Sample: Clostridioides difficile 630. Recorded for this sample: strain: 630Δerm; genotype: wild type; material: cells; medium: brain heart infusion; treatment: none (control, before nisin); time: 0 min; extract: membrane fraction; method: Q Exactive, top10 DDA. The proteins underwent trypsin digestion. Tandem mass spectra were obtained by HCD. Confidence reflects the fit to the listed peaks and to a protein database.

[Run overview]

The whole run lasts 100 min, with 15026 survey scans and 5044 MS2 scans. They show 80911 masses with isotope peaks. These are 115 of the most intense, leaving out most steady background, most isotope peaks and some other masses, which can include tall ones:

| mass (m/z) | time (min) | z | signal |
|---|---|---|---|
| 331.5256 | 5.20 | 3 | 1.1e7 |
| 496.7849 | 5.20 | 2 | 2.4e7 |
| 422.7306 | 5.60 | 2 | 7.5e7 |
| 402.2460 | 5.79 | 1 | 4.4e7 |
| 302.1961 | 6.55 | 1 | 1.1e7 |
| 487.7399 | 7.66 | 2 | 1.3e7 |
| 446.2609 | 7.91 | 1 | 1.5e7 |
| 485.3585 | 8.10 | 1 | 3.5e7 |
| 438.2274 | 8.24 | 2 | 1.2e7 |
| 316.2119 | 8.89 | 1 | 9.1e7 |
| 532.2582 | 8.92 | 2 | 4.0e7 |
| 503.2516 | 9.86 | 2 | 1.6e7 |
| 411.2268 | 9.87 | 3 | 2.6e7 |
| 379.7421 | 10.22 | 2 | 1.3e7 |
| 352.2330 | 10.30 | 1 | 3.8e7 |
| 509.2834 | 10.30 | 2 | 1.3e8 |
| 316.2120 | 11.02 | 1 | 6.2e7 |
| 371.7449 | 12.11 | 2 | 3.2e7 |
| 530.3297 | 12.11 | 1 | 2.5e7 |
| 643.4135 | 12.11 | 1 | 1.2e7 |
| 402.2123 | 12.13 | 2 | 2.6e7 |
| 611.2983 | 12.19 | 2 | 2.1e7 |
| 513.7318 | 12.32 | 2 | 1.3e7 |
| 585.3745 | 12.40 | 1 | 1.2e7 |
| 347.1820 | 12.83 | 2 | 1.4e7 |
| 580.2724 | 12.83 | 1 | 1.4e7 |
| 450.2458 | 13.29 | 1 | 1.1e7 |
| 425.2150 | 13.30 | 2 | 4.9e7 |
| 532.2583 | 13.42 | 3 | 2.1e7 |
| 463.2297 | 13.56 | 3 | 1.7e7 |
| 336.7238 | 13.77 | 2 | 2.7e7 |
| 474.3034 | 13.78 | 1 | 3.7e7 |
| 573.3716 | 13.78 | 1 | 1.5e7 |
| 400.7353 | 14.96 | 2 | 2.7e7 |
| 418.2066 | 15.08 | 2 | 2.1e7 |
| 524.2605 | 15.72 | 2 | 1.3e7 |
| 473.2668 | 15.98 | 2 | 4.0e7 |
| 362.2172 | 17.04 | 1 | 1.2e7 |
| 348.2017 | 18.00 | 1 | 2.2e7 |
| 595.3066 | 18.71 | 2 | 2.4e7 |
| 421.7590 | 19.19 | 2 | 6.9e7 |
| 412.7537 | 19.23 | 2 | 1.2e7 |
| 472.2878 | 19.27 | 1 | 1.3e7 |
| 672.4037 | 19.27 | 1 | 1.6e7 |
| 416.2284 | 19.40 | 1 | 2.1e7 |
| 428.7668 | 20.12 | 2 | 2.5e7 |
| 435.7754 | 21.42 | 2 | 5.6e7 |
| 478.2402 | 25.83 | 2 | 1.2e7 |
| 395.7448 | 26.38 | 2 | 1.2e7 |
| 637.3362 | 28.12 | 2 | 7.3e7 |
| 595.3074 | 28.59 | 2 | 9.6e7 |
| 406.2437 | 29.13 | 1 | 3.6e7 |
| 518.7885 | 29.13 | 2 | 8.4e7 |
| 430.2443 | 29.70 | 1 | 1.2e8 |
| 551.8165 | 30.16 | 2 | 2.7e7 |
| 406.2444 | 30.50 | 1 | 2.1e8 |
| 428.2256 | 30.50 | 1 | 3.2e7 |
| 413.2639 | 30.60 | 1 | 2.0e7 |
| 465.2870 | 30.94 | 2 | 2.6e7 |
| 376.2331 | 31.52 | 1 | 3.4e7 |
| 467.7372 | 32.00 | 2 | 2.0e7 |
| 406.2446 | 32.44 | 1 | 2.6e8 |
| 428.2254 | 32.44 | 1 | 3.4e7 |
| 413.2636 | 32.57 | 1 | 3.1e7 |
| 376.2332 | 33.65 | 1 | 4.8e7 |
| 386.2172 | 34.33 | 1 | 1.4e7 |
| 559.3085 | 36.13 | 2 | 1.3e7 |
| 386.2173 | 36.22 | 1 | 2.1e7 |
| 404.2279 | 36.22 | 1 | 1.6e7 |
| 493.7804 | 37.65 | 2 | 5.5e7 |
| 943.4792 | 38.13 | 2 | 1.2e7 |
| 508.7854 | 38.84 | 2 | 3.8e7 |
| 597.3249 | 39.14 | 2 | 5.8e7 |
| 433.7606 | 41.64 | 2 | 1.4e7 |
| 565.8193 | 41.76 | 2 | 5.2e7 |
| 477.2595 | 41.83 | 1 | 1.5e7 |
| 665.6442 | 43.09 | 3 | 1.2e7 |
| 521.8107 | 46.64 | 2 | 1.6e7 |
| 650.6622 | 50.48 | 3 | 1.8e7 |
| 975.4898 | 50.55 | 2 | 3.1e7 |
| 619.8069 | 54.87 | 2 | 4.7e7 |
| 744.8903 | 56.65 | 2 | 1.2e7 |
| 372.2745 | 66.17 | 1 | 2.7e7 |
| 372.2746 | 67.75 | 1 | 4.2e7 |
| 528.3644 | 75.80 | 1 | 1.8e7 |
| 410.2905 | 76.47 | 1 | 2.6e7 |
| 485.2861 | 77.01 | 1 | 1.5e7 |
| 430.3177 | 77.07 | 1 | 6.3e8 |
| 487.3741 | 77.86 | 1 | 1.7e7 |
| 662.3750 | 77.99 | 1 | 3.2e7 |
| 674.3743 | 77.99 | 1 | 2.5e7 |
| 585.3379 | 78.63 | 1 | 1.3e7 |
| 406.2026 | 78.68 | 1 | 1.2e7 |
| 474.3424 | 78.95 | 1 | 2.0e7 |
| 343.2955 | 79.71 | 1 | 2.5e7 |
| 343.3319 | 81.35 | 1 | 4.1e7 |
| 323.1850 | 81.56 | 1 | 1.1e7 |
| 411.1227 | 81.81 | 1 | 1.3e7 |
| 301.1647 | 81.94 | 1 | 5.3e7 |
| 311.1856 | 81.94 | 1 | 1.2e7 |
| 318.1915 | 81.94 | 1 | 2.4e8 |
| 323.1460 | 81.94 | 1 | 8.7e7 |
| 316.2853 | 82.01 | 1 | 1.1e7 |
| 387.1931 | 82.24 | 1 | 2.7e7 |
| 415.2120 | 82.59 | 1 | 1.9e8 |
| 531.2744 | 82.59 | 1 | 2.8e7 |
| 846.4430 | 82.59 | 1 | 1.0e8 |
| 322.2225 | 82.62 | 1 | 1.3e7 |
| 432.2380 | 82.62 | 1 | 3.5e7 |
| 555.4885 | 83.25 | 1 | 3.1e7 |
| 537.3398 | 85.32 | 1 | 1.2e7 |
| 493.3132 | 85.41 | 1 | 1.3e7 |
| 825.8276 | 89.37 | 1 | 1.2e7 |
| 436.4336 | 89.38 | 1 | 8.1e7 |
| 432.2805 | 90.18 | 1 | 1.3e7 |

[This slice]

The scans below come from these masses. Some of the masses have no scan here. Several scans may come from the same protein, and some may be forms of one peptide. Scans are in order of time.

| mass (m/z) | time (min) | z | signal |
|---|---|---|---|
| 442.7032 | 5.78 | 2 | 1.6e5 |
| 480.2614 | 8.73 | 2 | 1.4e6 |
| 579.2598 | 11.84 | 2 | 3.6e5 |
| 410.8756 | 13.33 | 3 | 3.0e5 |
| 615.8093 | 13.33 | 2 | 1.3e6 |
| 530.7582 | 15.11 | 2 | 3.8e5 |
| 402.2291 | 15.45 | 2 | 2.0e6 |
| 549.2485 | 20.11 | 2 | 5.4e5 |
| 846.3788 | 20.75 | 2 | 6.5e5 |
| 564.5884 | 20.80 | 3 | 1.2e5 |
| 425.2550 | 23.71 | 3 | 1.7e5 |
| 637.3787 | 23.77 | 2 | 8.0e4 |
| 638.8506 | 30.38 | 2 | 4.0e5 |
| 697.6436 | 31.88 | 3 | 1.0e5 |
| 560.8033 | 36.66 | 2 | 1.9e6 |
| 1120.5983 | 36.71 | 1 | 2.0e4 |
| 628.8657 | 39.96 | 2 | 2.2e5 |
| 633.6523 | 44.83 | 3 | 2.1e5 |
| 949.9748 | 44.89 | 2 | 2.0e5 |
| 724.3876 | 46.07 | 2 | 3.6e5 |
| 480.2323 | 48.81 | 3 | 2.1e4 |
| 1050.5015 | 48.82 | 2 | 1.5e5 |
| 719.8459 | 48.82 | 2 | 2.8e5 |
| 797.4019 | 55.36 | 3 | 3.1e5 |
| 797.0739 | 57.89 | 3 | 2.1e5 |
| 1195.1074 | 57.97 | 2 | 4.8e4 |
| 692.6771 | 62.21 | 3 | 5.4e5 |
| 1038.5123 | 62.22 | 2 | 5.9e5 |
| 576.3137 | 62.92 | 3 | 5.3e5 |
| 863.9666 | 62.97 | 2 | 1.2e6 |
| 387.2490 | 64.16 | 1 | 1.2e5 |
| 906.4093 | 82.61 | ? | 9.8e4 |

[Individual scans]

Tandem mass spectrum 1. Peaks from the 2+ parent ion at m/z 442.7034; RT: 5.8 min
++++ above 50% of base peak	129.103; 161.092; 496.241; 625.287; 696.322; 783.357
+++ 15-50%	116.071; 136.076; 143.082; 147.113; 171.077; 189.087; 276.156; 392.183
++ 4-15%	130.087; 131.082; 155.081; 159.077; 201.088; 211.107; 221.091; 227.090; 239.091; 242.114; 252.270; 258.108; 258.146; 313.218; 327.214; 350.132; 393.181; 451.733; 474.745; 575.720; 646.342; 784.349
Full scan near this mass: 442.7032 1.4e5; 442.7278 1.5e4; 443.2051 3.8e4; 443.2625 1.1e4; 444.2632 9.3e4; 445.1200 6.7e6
Ion assignments:
mz,ion
147.11,y1 +K
276.16,y2 +E
496.24,y4 +GY
625.29,y5 +E
696.32,y6 +A
783.36,y7 +S
392.18,y7(2+)
189.09,b2 +TS
129.10,y1-H2O
130.09,y1-NH3
258.15,y2-H2O
171.08,b2-H2O
242.11,b3-H2O
161.09,a2
131.08,SA-CO internal
159.08,SA internal
201.09,AE internal
221.09,GY internal
258.11,AEG internal
136.08,Y immonium
Candidates:
#1 TSAEGYEK - 99%
Source protein: ABC-type transport system, oligopeptide-family solute-binding protein (appA, Q183A6)

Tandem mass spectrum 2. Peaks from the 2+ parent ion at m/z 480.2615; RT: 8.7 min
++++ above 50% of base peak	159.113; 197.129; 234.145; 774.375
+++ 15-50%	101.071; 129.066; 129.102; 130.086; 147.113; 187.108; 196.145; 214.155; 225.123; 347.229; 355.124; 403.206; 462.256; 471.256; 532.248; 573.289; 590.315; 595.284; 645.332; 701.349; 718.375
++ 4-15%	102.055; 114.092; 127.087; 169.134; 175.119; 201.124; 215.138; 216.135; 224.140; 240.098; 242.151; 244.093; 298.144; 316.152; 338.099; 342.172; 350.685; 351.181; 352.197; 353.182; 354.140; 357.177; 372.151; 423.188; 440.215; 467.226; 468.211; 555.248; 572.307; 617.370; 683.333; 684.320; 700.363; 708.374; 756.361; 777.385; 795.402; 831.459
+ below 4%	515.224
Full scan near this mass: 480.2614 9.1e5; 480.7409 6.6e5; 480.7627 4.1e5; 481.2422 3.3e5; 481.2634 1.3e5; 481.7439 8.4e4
Ion assignments:
mz,ion
147.11,y1 +K
234.15,y2 +S
347.23,y3 +I
462.26,y4 +D
590.32,y5 +Q
718.38,y6 +Q
831.46,y7 +I
242.15,b2 +QI
129.10,y1-H2O
130.09,y1-NH3
216.14,y2-H2O
572.31,y5-H2O
573.29,y5-NH3
700.36,y6-H2O
701.35,y6-NH3
350.69,y6-H2O(2+)
351.18,y6-NH3(2+)
224.14,b2-H2O
225.12,b2-NH3
352.20,b3-H2O
353.18,b3-NH3
595.28,b5-H2O
708.37,b6-H2O
795.40,b7-H2O
101.07,a1
214.16,a2
471.26,parent-H2O(2+)
201.12,IS internal
244.09,QD internal
316.15,DIS internal
357.18,QDI internal
372.15,QQD internal
Candidates:
#1 QIQQDISK - 99%
Source protein: ABC-type transport system, oligopeptide-family solute-binding protein (appA, Q183A6)

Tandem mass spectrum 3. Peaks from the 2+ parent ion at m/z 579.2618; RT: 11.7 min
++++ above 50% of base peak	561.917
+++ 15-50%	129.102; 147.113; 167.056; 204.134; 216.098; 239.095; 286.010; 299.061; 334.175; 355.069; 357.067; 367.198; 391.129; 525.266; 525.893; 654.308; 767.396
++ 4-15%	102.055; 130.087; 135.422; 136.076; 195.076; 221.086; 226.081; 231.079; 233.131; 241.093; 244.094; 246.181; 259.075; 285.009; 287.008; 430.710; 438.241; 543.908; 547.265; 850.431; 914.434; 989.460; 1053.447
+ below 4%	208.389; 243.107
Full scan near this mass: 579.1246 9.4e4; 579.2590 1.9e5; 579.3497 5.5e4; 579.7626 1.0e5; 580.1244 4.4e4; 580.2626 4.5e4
Ion assignments:
mz,ion
147.11,y1 +K
204.13,y2 +G
367.20,y3 +Y
438.24,y4 +A
525.27,y5 +S
654.31,y6 +E
767.40,y7 +I
914.43,y8 +M(ox)
244.09,b2 +NE
391.13,b3 +M(ox)
129.10,y1-H2O
130.09,y1-NH3
850.43,y8-CH4SO
226.08,b2-H2O
216.10,a2
547.27,parent-CH4SO(2+)
102.06,E immonium
136.08,Y immonium
Candidates:
#1 NEM(ox)IESAYGK - 99%
Source protein: ABC-type transport system, oligopeptide-family solute-binding protein (appA, Q183A6)

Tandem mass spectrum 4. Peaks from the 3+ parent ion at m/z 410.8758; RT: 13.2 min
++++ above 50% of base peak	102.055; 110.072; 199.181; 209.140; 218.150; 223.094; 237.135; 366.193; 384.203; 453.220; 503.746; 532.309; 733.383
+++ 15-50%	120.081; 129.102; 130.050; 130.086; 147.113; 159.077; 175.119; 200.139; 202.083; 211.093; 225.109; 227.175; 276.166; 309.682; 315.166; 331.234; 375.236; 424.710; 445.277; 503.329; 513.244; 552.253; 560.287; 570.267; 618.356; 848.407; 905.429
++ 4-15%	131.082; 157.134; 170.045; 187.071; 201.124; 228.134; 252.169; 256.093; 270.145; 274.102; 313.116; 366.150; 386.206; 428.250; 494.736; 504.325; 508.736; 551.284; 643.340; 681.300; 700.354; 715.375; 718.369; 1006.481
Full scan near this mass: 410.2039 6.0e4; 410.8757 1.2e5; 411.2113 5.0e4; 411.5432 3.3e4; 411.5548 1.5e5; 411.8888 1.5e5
Ion assignments:
mz,ion
147.11,y1 +K
218.15,y2 +A
331.23,y3 +I
445.28,y4 +N
532.31,y5 +S
718.37,y7 +GE
237.14,b2 +HV
384.20,b3 +F
513.24,b4 +E
570.27,b5 +G
129.10,y1-H2O
130.09,y1-NH3
200.14,y2-H2O
201.12,y2-NH3
428.25,y4-NH3
643.34,y6-H2O
366.19,b3-H2O
552.25,b5-H2O
681.30,b6-H2O
209.14,a2
256.09,GES-H2O internal
274.10,GES internal
315.17,SNI internal
386.21,SNIA internal
102.06,E immonium
110.07,H immonium
120.08,F immonium
Candidates:
#1 HVFEGESNIAK - 99%
Source protein: ABC-type transport system, oligopeptide-family solute-binding protein (appA, Q183A6)

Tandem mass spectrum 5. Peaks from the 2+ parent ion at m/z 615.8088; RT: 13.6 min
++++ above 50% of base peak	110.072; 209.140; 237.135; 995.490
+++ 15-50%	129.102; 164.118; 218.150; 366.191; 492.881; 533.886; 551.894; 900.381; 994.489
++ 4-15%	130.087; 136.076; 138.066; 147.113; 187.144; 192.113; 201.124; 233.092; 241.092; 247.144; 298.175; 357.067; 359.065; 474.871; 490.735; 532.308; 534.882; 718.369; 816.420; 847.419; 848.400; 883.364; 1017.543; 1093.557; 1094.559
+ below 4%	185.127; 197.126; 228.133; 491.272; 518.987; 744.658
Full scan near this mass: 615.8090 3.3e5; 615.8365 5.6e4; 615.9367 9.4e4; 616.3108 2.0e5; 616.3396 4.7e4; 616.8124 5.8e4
Same neutral mass as scan 4, in a different charge state and at about the same time. Recurring here: scan 4's b2, y1, y2, y5 and y7.
Ion assignments:
mz,ion
147.11,y1 +K
218.15,y2 +A
532.31,y5 +SNI
718.37,y7 +GE
847.42,y8 +E
994.49,y9 +F
1093.56,y10 +V
237.14,b2 +HV
900.38,b8
129.10,y1-H2O
130.09,y1-NH3
201.12,y2-NH3
366.19,b3-H2O
883.36,b8-NH3
209.14,a2
185.13,IA internal
228.13,NI internal
247.14,VF internal
110.07,H immonium
995.49,y9 iso1
1094.56,y10 iso1
Candidates:
#1 HVFEGESNIAK - 99%
Source protein: ABC-type transport system, oligopeptide-family solute-binding protein (appA, Q183A6)

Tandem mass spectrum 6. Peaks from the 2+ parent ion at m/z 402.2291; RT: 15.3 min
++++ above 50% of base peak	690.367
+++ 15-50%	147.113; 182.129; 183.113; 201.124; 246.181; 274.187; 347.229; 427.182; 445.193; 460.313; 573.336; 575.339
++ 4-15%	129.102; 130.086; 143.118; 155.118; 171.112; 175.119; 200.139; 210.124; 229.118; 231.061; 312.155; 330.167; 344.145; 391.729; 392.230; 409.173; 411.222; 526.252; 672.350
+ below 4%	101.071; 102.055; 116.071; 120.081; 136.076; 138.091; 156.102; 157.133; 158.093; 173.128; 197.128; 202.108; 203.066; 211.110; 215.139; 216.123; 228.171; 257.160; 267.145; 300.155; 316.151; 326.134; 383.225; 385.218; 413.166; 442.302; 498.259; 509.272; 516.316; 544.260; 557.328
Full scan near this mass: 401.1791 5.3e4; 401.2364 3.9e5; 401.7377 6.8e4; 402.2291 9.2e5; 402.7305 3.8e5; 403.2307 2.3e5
Ion assignments:
mz,ion
147.11,y1 +K
246.18,y2 +V
347.23,y3 +T
460.31,y4 +L
575.34,y5 +D
690.37,y6 +D
229.12,b2 +ID
344.15,b3 +D
129.10,y1-H2O
130.09,y1-NH3
228.17,y2-H2O
442.30,y4-H2O
557.33,y5-H2O
672.35,y6-H2O
211.11,b2-H2O
326.13,b3-H2O
201.12,a2
316.15,a3
197.13,LT-H2O internal
203.07,DD-CO internal
215.14,LT internal
231.06,DD internal
312.16,DLT-H2O internal
330.17,DLT internal
445.19,DDLT internal
Candidates:
#1 IDDLTVK - 99%
Source protein: ABC-type transport system, oligopeptide-family solute-binding protein (appA, Q183A6)

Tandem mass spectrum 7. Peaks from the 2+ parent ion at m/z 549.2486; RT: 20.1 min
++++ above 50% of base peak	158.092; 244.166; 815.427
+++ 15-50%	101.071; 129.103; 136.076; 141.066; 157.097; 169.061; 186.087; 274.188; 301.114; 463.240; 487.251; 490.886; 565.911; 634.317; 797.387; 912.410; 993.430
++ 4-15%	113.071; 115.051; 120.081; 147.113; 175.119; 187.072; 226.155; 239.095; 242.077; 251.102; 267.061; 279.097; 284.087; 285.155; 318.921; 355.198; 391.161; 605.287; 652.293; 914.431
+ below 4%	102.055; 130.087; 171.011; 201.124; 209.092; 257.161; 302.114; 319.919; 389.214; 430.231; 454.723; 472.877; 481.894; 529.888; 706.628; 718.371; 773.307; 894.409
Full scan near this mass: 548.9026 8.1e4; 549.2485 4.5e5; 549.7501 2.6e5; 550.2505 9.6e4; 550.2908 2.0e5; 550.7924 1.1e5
Ion assignments:
mz,ion
147.11,y1 +K
244.17,y2 +P
430.23,y4 +GE
487.25,y5 +G
634.32,y6 +F
797.39,y7 +Y
912.41,y8 +D
186.09,b2 +NA
301.11,b3 +D
129.10,y1-H2O
130.09,y1-NH3
226.16,y2-H2O
355.20,y3-H2O
169.06,b2-NH3
284.09,b3-NH3
158.09,a2
115.05,GG internal
187.07,AD internal
251.10,DY-CO internal
279.10,DY internal
391.16,FGGE internal
102.06,E immonium
120.08,F immonium
136.08,Y immonium
Candidates:
#1 NADYFGGEPK - 99%
Source protein: ABC-type transport system, oligopeptide-family solute-binding protein (appA, Q183A6)

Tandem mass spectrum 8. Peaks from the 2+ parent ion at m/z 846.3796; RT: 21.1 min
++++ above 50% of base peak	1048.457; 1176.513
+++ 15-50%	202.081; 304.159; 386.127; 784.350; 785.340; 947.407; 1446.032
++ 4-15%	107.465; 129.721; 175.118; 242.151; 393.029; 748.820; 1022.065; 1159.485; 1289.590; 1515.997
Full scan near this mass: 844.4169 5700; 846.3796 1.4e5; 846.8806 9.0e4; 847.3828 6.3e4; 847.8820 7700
Ion assignments:
mz,ion
175.12,y1 +R
304.16,y2 +E
784.35,y6
947.41,y7 +Y
1048.46,y8 +T
1176.51,y9 +Q
1289.59,y10 +L
202.08,b2 +SN
1159.49,y9-NH3
386.13,b4-NH3
242.15,LQ internal
Candidates:
#1 SNSNLQTYTYSEER - 99%
Source protein: ABC-type transport system, oligopeptide-family solute-binding protein (appA, Q183A6)

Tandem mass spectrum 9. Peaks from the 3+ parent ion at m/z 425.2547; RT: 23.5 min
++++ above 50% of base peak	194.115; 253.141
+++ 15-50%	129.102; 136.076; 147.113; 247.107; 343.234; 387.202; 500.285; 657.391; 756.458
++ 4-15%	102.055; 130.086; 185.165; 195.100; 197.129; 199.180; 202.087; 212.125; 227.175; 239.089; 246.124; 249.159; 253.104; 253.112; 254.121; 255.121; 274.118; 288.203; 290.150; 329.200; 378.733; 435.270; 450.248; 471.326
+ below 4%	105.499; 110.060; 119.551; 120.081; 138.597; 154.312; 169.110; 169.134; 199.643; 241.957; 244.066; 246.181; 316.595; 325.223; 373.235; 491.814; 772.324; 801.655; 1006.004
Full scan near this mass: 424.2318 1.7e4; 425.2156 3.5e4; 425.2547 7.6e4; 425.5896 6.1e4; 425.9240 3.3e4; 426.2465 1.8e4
Ion assignments:
mz,ion
147.11,y1 +K
246.18,y2 +V
343.23,y3 +P
471.33,y4 +K
657.39,y6 +GE
329.20,y6(2+)
756.46,y7 +V
378.73,y7(2+)
435.27,y8(2+) +L
491.81,y9(2+) +L
129.10,y1-H2O
130.09,y1-NH3
325.22,y3-H2O
274.12,b2-H2O
387.20,b3-H2O
500.29,b4-H2O
102.06,E immonium
136.08,Y immonium
Candidates:
#1 QYLLVGEKPVK - 99%
Source protein: ABC-type transport system, oligopeptide-family solute-binding protein (appA, Q183A6)

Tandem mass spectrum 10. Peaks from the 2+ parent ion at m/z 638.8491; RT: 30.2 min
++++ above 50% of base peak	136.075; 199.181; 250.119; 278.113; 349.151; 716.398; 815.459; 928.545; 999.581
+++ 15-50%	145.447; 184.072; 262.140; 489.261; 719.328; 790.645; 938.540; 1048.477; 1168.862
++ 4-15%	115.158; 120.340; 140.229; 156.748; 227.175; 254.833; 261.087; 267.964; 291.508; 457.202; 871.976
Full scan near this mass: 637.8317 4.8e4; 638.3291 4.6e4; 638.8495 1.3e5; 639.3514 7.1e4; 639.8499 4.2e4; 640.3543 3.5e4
Ion assignments:
mz,ion
716.40,y6
815.46,y7 +V
928.55,y8 +L
999.58,y9 +A
278.11,b2 +NY
349.15,b3 +A
261.09,b2-NH3
250.12,a2
457.20,AQQE internal
136.08,Y immonium
Candidates:
#1 NYALVAQQELK - 90%
Source protein: ABC-type transport system, oligopeptide-family solute-binding protein (appA, Q183A6)

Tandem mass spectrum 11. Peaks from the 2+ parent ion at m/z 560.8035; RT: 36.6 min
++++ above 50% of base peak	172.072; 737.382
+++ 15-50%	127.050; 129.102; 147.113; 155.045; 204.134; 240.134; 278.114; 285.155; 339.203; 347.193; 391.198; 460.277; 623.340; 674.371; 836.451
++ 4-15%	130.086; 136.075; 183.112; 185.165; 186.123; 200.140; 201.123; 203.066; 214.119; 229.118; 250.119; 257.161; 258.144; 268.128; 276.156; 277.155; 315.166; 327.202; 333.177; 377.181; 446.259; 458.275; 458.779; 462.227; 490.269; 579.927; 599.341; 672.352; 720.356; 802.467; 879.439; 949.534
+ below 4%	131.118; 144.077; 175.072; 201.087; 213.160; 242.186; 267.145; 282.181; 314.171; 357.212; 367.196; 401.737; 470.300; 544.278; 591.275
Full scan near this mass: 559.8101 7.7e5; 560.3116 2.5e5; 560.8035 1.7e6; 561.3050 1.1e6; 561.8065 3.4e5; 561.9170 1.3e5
Ion assignments:
mz,ion
147.11,y1 +K
276.16,y2 +E
347.19,y3 +A
460.28,y4 +L
623.34,y5 +Y
737.38,y6 +N
836.45,y7 +V
949.53,y8 +L
172.07,b2 +GN
285.16,b3 +L
129.10,y1-H2O
130.09,y1-NH3
258.14,y2-H2O
720.36,y6-NH3
155.05,b2-NH3
267.15,b3-H2O
268.13,b3-NH3
367.20,b4-NH3
144.08,a2
257.16,a3
185.17,LV-CO internal
186.12,VN-CO internal
201.09,AE internal
213.16,LV internal
214.12,VN internal
250.12,NY-CO internal
277.16,YL internal
278.11,NY internal
314.17,LAE internal
327.20,NLV internal
377.18,VNY internal
391.20,NYL internal
490.27,LVNY internal
136.08,Y immonium
Candidates:
#1 GNLVNYLAEK - 99%
Source protein: ABC-type transport system, oligopeptide-family solute-binding protein (appA, Q183A6)
Probable co-eluting peptide: SDIKDIIEGK (2+, m/z 559.31): b2 203.07, y2 204.13, y3 333.18, y4 446.26, b6 672.35, y6 674.37, y7 802.47

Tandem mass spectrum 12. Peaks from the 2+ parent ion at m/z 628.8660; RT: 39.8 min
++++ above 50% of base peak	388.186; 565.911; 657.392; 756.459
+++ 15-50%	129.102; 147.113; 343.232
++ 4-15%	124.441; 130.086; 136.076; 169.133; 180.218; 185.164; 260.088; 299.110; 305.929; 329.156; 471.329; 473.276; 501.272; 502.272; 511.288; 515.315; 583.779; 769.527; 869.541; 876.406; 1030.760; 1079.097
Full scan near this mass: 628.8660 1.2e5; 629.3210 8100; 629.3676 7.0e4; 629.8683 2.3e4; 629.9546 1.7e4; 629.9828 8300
Against scan 9, this peptide measures about 17.02 Da lighter. Shared peaks include that scan's y1, y3, y4, y6 and y7.
Ion assignments:
mz,ion
147.11,y1 +K
343.23,y3 +PV
471.33,y4 +K
657.39,y6 +GE
756.46,y7 +V
869.54,y8 +L
388.19,b3 +(pyro)-QYL
501.27,b4 +L
129.10,y1-H2O
130.09,y1-NH3
473.28,a4
136.08,Y immonium
Candidates:
#1 (pyro)-QYLLVGEKPVK - 99%
Source protein: ABC-type transport system, oligopeptide-family solute-binding protein (appA, Q183A6)

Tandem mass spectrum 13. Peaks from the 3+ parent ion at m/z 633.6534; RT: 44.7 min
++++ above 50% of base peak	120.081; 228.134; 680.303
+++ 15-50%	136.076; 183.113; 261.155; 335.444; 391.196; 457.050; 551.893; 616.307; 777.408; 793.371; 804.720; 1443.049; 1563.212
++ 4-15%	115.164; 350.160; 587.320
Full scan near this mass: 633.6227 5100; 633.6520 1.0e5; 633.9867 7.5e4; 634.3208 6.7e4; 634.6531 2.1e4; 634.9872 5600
Ion assignments:
mz,ion
261.16,y2 +NK
680.30,y6
228.13,b2 +LN
391.20,b3 +Y
616.31,y6-CH4SO
120.08,F immonium
136.08,Y immonium
Candidates:
#1 LNYIVFNQNISNM(ox)ANK - 90%
Source protein: ABC-type transport system, oligopeptide-family solute-binding protein (appA, Q183A6)

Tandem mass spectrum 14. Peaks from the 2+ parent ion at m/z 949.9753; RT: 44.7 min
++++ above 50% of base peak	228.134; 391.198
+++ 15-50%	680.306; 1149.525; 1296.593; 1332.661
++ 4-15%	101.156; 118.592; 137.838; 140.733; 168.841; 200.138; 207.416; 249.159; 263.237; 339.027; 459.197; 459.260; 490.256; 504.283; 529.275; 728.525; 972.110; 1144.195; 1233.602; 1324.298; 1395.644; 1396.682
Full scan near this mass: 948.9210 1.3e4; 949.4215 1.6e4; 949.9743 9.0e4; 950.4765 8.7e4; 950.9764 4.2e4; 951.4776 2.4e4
The same neutral mass as scan 13, in a different charge state and at about the same time. Shared peaks include that scan's b2, b3 and y6.
Ion assignments:
mz,ion
680.31,y6
1149.53,y10
1296.59,y11 +F
1395.64,y12 +V
228.13,b2 +LN
391.20,b3 +Y
504.28,b4 +I
529.28,y5-CH4SO
200.14,a2
Candidates:
#1 LNYIVFNQNISNM(ox)ANK - 90%
Source protein: ABC-type transport system, oligopeptide-family solute-binding protein (appA, Q183A6)

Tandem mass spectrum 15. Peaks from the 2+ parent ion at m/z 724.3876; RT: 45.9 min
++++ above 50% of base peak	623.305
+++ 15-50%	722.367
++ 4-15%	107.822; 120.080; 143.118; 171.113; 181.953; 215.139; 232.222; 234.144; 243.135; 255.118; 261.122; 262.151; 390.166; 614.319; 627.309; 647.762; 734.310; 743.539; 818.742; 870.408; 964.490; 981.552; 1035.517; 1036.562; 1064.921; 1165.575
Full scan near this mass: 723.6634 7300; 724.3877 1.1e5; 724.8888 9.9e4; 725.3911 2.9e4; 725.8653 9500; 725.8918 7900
Ion assignments:
mz,ion
234.14,y2 +SK
623.31,y5 +PYE
722.37,y6 +V
964.49,y8 +EI
1035.52,y9 +A
171.11,b2 +IG
143.12,a2
215.14,IE-CO internal
243.14,IE internal
261.12,PY internal
390.17,PYE internal
Candidates:
#1 IGIEAEIVPYESK - 99%
Source protein: ABC-type transport system, oligopeptide-family solute-binding protein (appA, Q183A6)

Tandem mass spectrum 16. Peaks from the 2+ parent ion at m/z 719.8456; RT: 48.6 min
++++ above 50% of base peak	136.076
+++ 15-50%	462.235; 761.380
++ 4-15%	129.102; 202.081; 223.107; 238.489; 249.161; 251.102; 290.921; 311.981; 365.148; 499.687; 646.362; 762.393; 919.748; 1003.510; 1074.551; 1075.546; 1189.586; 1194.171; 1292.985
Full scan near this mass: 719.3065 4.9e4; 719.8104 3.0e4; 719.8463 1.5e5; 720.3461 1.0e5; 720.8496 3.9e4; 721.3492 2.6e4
Ion assignments:
mz,ion
462.24,y3 +WEK
646.36,y5 +AL
761.38,y6 +D
1003.51,y8 +EI
1074.55,y9 +A
251.10,b2 +YS
365.15,b3 +N
129.10,y1-H2O
223.11,a2
202.08,SN internal
136.08,Y immonium
1075.55,y9 iso1
Candidates:
#1 YSNAEIDALWEK - 99%
Source protein: ABC-type transport system, oligopeptide-family solute-binding protein (appA, Q183A6)

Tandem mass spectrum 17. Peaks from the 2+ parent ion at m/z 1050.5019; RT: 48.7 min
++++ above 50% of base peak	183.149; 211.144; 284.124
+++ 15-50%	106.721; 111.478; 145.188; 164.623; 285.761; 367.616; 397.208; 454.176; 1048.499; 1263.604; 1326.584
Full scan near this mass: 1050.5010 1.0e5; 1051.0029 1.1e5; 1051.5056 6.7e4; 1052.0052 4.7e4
Ion assignments:
mz,ion
1048.50,y9
1326.58,y11 +DY
284.12,b3 +DAP
397.21,b4 +I
Candidates:
#1 DAPIYTIDYEQNLM(ox)AAQK - 60%
Source protein: ABC-type transport system, oligopeptide-family solute-binding protein (appA, Q183A6), if the peptide is right

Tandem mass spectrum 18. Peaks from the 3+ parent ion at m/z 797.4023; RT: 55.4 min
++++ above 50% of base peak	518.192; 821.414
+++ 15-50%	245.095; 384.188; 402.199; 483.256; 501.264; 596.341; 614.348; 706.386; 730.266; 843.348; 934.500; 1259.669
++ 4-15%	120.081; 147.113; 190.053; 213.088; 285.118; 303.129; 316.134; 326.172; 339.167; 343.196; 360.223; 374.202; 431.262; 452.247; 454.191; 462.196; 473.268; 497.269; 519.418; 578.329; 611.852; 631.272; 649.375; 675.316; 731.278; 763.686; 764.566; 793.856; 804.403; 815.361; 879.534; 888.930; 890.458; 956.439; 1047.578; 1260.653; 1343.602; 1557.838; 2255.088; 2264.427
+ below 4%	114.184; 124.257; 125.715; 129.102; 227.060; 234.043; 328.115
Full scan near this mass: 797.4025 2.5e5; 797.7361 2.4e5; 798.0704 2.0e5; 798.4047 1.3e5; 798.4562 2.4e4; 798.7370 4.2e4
Ion assignments:
mz,ion
147.11,y1 +K
360.22,y3 +NV
431.26,y4 +A
578.33,y5 +F
649.38,y6 +A
706.39,y7 +G
821.41,y8 +N(deam)
934.50,y9 +I
1047.58,y10 +I
1259.67,y12 +PD
888.93,y17(2+)
303.13,b4
402.20,b5 +V
501.26,b6 +V
614.35,b7 +I
1343.60,b14
129.10,y1-H2O
343.20,y3-NH3
285.12,b4-H2O
384.19,b5-H2O
483.26,b6-H2O
596.34,b7-H2O
374.20,a5
473.27,a6
213.09,DP internal
245.10,PM(ox) internal
316.13,PM(ox)A internal
326.17,PDI internal
328.12,DPD internal
518.19,PM(ox)ASD internal
120.08,F immonium
Candidates:
#1 SGGTVVIPM(ox)ASDPDIIN(deam)GAFANVK - 98%
Source protein: ABC-type transport system, oligopeptide-family solute-binding protein (appA, Q183A6)

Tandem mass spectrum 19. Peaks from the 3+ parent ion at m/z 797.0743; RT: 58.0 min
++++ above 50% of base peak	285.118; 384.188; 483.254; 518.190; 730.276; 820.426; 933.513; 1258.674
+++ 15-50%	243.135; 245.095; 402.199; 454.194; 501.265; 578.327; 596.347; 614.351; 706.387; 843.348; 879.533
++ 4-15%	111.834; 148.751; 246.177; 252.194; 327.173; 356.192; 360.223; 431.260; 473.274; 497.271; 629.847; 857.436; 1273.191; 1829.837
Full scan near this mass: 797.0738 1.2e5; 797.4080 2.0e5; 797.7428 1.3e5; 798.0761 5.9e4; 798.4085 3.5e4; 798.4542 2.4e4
Compared with scan 18, the neutral mass is about 0.98 Da lighter. Recurring here: scan 18's b5, b6, b7, y3, y4, y5 and y7. Shifted by that mass: that scan's y8 to 820.43, y9 to 933.51, y12 to 1258.67.
Ion assignments:
mz,ion
246.18,y2 +VK
360.22,y3 +N
431.26,y4 +A
578.33,y5 +F
706.39,y7 +GA
820.43,y8 +N
933.51,y9 +I
1258.67,y12 +PDI
629.85,y12(2+)
402.20,b5
501.27,b6 +V
614.35,b7 +I
285.12,b4-H2O
384.19,b5-H2O
483.25,b6-H2O
473.27,a6
245.10,PM(ox) internal
356.19,INGA internal
518.19,PM(ox)ASD internal
Candidates:
#1 SGGTVVIPM(ox)ASDPDIINGAFANVK - 90%
Source protein: ABC-type transport system, oligopeptide-family solute-binding protein (appA, Q183A6)

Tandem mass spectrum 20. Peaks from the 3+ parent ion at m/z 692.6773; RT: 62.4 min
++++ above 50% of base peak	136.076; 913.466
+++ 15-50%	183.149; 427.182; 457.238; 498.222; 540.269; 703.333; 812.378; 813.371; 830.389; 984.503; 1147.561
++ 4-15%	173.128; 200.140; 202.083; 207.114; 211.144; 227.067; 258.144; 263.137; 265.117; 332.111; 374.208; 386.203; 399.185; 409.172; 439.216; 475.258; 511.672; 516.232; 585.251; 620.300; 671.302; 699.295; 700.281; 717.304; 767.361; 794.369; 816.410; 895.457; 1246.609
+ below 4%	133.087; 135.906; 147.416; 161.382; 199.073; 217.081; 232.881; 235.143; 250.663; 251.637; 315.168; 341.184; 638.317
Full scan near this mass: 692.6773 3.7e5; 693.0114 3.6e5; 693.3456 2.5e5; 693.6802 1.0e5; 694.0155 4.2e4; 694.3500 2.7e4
Ion assignments:
mz,ion
439.22,y3 +YEK
540.27,y4 +T
703.33,y5 +Y
816.41,y6 +L
913.47,y7 +P
457.24,y7(2+)
984.50,y8 +A
1147.56,y9 +Y
332.11,b3 +EDS
516.23,b5 +LA
717.30,b7 +SN
830.39,b8 +I
258.14,y2-H2O
895.46,y7-H2O
227.07,b2-H2O
427.18,b4-H2O
498.22,b5-H2O
585.25,b6-H2O
699.30,b7-H2O
700.28,b7-NH3
812.38,b8-H2O
813.37,b8-NH3
217.08,a2
183.15,PL-CO internal
202.08,SN internal
211.14,PL internal
235.14,VY-CO internal
263.14,VY internal
265.12,YT internal
315.17,SNI internal
374.21,PLY internal
386.20,LASN internal
475.26,PLYT internal
638.32,PLYTY internal
767.36,PLYTYE internal
136.08,Y immonium
Candidates:
#1 EDSLASNIVYAPLYTYEK - 99%
Source protein: ABC-type transport system, oligopeptide-family solute-binding protein (appA, Q183A6)

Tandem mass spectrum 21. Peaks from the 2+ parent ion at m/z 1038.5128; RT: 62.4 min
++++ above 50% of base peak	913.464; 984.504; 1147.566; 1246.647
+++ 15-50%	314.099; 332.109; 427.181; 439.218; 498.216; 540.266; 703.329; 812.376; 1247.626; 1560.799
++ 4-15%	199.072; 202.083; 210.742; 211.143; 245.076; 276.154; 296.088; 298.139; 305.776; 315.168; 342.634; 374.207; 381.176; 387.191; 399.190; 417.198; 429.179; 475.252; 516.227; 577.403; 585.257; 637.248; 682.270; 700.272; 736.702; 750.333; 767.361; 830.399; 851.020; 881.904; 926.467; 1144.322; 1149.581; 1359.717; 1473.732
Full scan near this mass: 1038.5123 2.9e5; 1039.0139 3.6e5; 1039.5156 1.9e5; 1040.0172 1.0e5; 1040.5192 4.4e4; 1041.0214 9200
The same neutral mass as scan 20, at another charge and at about the same time. Shared peaks include scan 20's b3, b5, y3, y4, y5, y7, y8 and y9.
Ion assignments:
mz,ion
276.15,y2 +EK
439.22,y3 +Y
540.27,y4 +T
703.33,y5 +Y
913.46,y7 +PL
984.50,y8 +A
1147.57,y9 +Y
1246.65,y10 +V
1359.72,y11 +I
1560.80,y13 +SN
245.08,b2 +ED
332.11,b3 +S
516.23,b5 +LA
314.10,b3-H2O
427.18,b4-H2O
498.22,b5-H2O
585.26,b6-H2O
700.27,b7-NH3
812.38,b8-H2O
202.08,SN internal
211.14,PL internal
315.17,SNI internal
374.21,PLY internal
475.25,PLYT internal
767.36,PLYTYE internal
Candidates:
#1 EDSLASNIVYAPLYTYEK - 99%
Source protein: ABC-type transport system, oligopeptide-family solute-binding protein (appA, Q183A6)

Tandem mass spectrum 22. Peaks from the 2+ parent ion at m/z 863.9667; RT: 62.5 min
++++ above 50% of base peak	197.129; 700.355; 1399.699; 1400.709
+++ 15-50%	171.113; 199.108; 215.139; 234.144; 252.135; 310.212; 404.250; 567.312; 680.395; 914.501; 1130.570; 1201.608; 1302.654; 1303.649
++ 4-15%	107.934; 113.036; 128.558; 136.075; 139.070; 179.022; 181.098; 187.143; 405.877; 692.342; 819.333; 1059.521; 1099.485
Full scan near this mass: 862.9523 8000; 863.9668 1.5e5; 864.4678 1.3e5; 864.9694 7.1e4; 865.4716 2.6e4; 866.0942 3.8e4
Ion assignments:
mz,ion
234.14,y2 +SK
404.25,y4 +GI
567.31,y5 +Y
680.40,y6 +L
914.50,y8 +SF
1130.57,y10 +SE
1201.61,y11 +A
1302.65,y12 +T
1399.70,y13 +P
700.36,y13(2+)
215.14,b2 +IT
197.13,b2-H2O
310.21,b3-H2O
187.14,a2
171.11,GI internal
181.10,PT-H2O internal
199.11,PT internal
136.08,Y immonium
1303.65,y12 iso1
1400.71,y13 iso1
Candidates:
#1 ITLPTASESFLYGISK - 99%
Source protein: ABC-type transport system, oligopeptide-family solute-binding protein (appA, Q183A6)

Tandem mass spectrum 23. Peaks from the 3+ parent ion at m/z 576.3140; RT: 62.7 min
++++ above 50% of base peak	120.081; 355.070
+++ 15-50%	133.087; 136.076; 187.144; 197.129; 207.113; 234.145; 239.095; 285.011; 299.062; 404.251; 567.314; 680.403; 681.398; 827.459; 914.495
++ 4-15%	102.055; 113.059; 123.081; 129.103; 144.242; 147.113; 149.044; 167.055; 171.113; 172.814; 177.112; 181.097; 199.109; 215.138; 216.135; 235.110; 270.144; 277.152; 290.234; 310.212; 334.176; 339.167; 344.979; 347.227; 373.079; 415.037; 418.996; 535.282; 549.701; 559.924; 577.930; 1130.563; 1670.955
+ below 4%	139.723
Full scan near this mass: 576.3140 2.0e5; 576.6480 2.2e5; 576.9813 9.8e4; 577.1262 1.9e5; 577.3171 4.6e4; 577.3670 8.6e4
The same neutral mass as scan 22, at another charge and at about the same time. The peaks in common include scan 22's b2, y2, y4, y5, y6, y8 and y10.
Ion assignments:
mz,ion
147.11,y1 +K
234.15,y2 +S
347.23,y3 +I
404.25,y4 +G
567.31,y5 +Y
680.40,y6 +L
827.46,y7 +F
914.50,y8 +S
1130.56,y10 +SE
215.14,b2 +IT
129.10,y1-H2O
216.14,y2-H2O
197.13,b2-H2O
310.21,b3-H2O
187.14,a2
171.11,GI internal
181.10,PT-H2O internal
199.11,PT internal
207.11,SF-CO internal
235.11,SF internal
270.14,PTA internal
277.15,LY internal
334.18,LYG internal
102.06,E immonium
120.08,F immonium
136.08,Y immonium
Candidates:
#1 ITLPTASESFLYGISK - 99%
Source protein: ABC-type transport system, oligopeptide-family solute-binding protein (appA, Q183A6)

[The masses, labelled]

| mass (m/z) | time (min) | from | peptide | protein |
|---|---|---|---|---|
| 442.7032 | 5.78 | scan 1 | TSAEGYEK | appA |
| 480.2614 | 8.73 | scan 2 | QIQQDISK | appA |
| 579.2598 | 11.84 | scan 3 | NEM(ox)IESAYGK | appA |
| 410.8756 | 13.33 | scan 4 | HVFEGESNIAK | appA |
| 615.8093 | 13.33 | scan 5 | HVFEGESNIAK | appA |
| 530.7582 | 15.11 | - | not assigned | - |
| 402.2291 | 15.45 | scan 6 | IDDLTVK | appA |
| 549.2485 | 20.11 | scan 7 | NADYFGGEPK | appA |
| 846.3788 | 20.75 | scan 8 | SNSNLQTYTYSEER | appA |
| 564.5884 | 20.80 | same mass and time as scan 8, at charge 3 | SNSNLQTYTYSEER | appA |
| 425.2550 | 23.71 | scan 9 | QYLLVGEKPVK | appA |
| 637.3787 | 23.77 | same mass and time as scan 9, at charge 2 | QYLLVGEKPVK | appA |
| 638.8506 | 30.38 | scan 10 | NYALVAQQELK | appA |
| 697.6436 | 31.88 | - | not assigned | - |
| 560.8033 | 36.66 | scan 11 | GNLVNYLAEK | appA |
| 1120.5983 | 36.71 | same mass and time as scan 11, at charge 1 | GNLVNYLAEK | appA |
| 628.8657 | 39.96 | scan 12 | (pyro)-QYLLVGEKPVK | appA |
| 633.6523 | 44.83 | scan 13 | LNYIVFNQNISNM(ox)ANK | appA |
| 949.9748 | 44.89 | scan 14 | LNYIVFNQNISNM(ox)ANK | appA |
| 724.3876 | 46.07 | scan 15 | IGIEAEIVPYESK | appA |
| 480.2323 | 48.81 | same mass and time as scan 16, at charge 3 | YSNAEIDALWEK | appA |
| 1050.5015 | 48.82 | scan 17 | DAPIYTIDYEQNLM(ox)AAQK (uncertain) | appA, if the peptide is right |
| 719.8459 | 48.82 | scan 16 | YSNAEIDALWEK | appA |
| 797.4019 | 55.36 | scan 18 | SGGTVVIPM(ox)ASDPDIIN(deam)GAFANVK | appA |
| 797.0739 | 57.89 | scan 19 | SGGTVVIPM(ox)ASDPDIINGAFANVK | appA |
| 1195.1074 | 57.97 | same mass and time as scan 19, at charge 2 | SGGTVVIPM(ox)ASDPDIINGAFANVK | appA |
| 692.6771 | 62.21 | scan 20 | EDSLASNIVYAPLYTYEK | appA |
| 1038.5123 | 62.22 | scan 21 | EDSLASNIVYAPLYTYEK | appA |
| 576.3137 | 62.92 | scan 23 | ITLPTASESFLYGISK | appA |
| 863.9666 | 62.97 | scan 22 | ITLPTASESFLYGISK | appA |
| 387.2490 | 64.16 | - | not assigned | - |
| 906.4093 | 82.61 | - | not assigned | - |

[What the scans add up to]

- Scans 1, 2, 3, 4, 5, 6, 7, 8, 9, 10, 11, 12, 13, 14, 15, 16, 18, 19, 20, 21, 22 and 23: 16 peptides of ABC-type transport system, oligopeptide-family solute-binding protein (appA, Q183A6). These scans cover residues 35-86, 134-144, 148-170, 177-187, 216-225, 254-261, 264-293, 306-315, 374-384, 386-398, 442-453 and 469-476 of its 519 residues. Scan 17 may belong here too.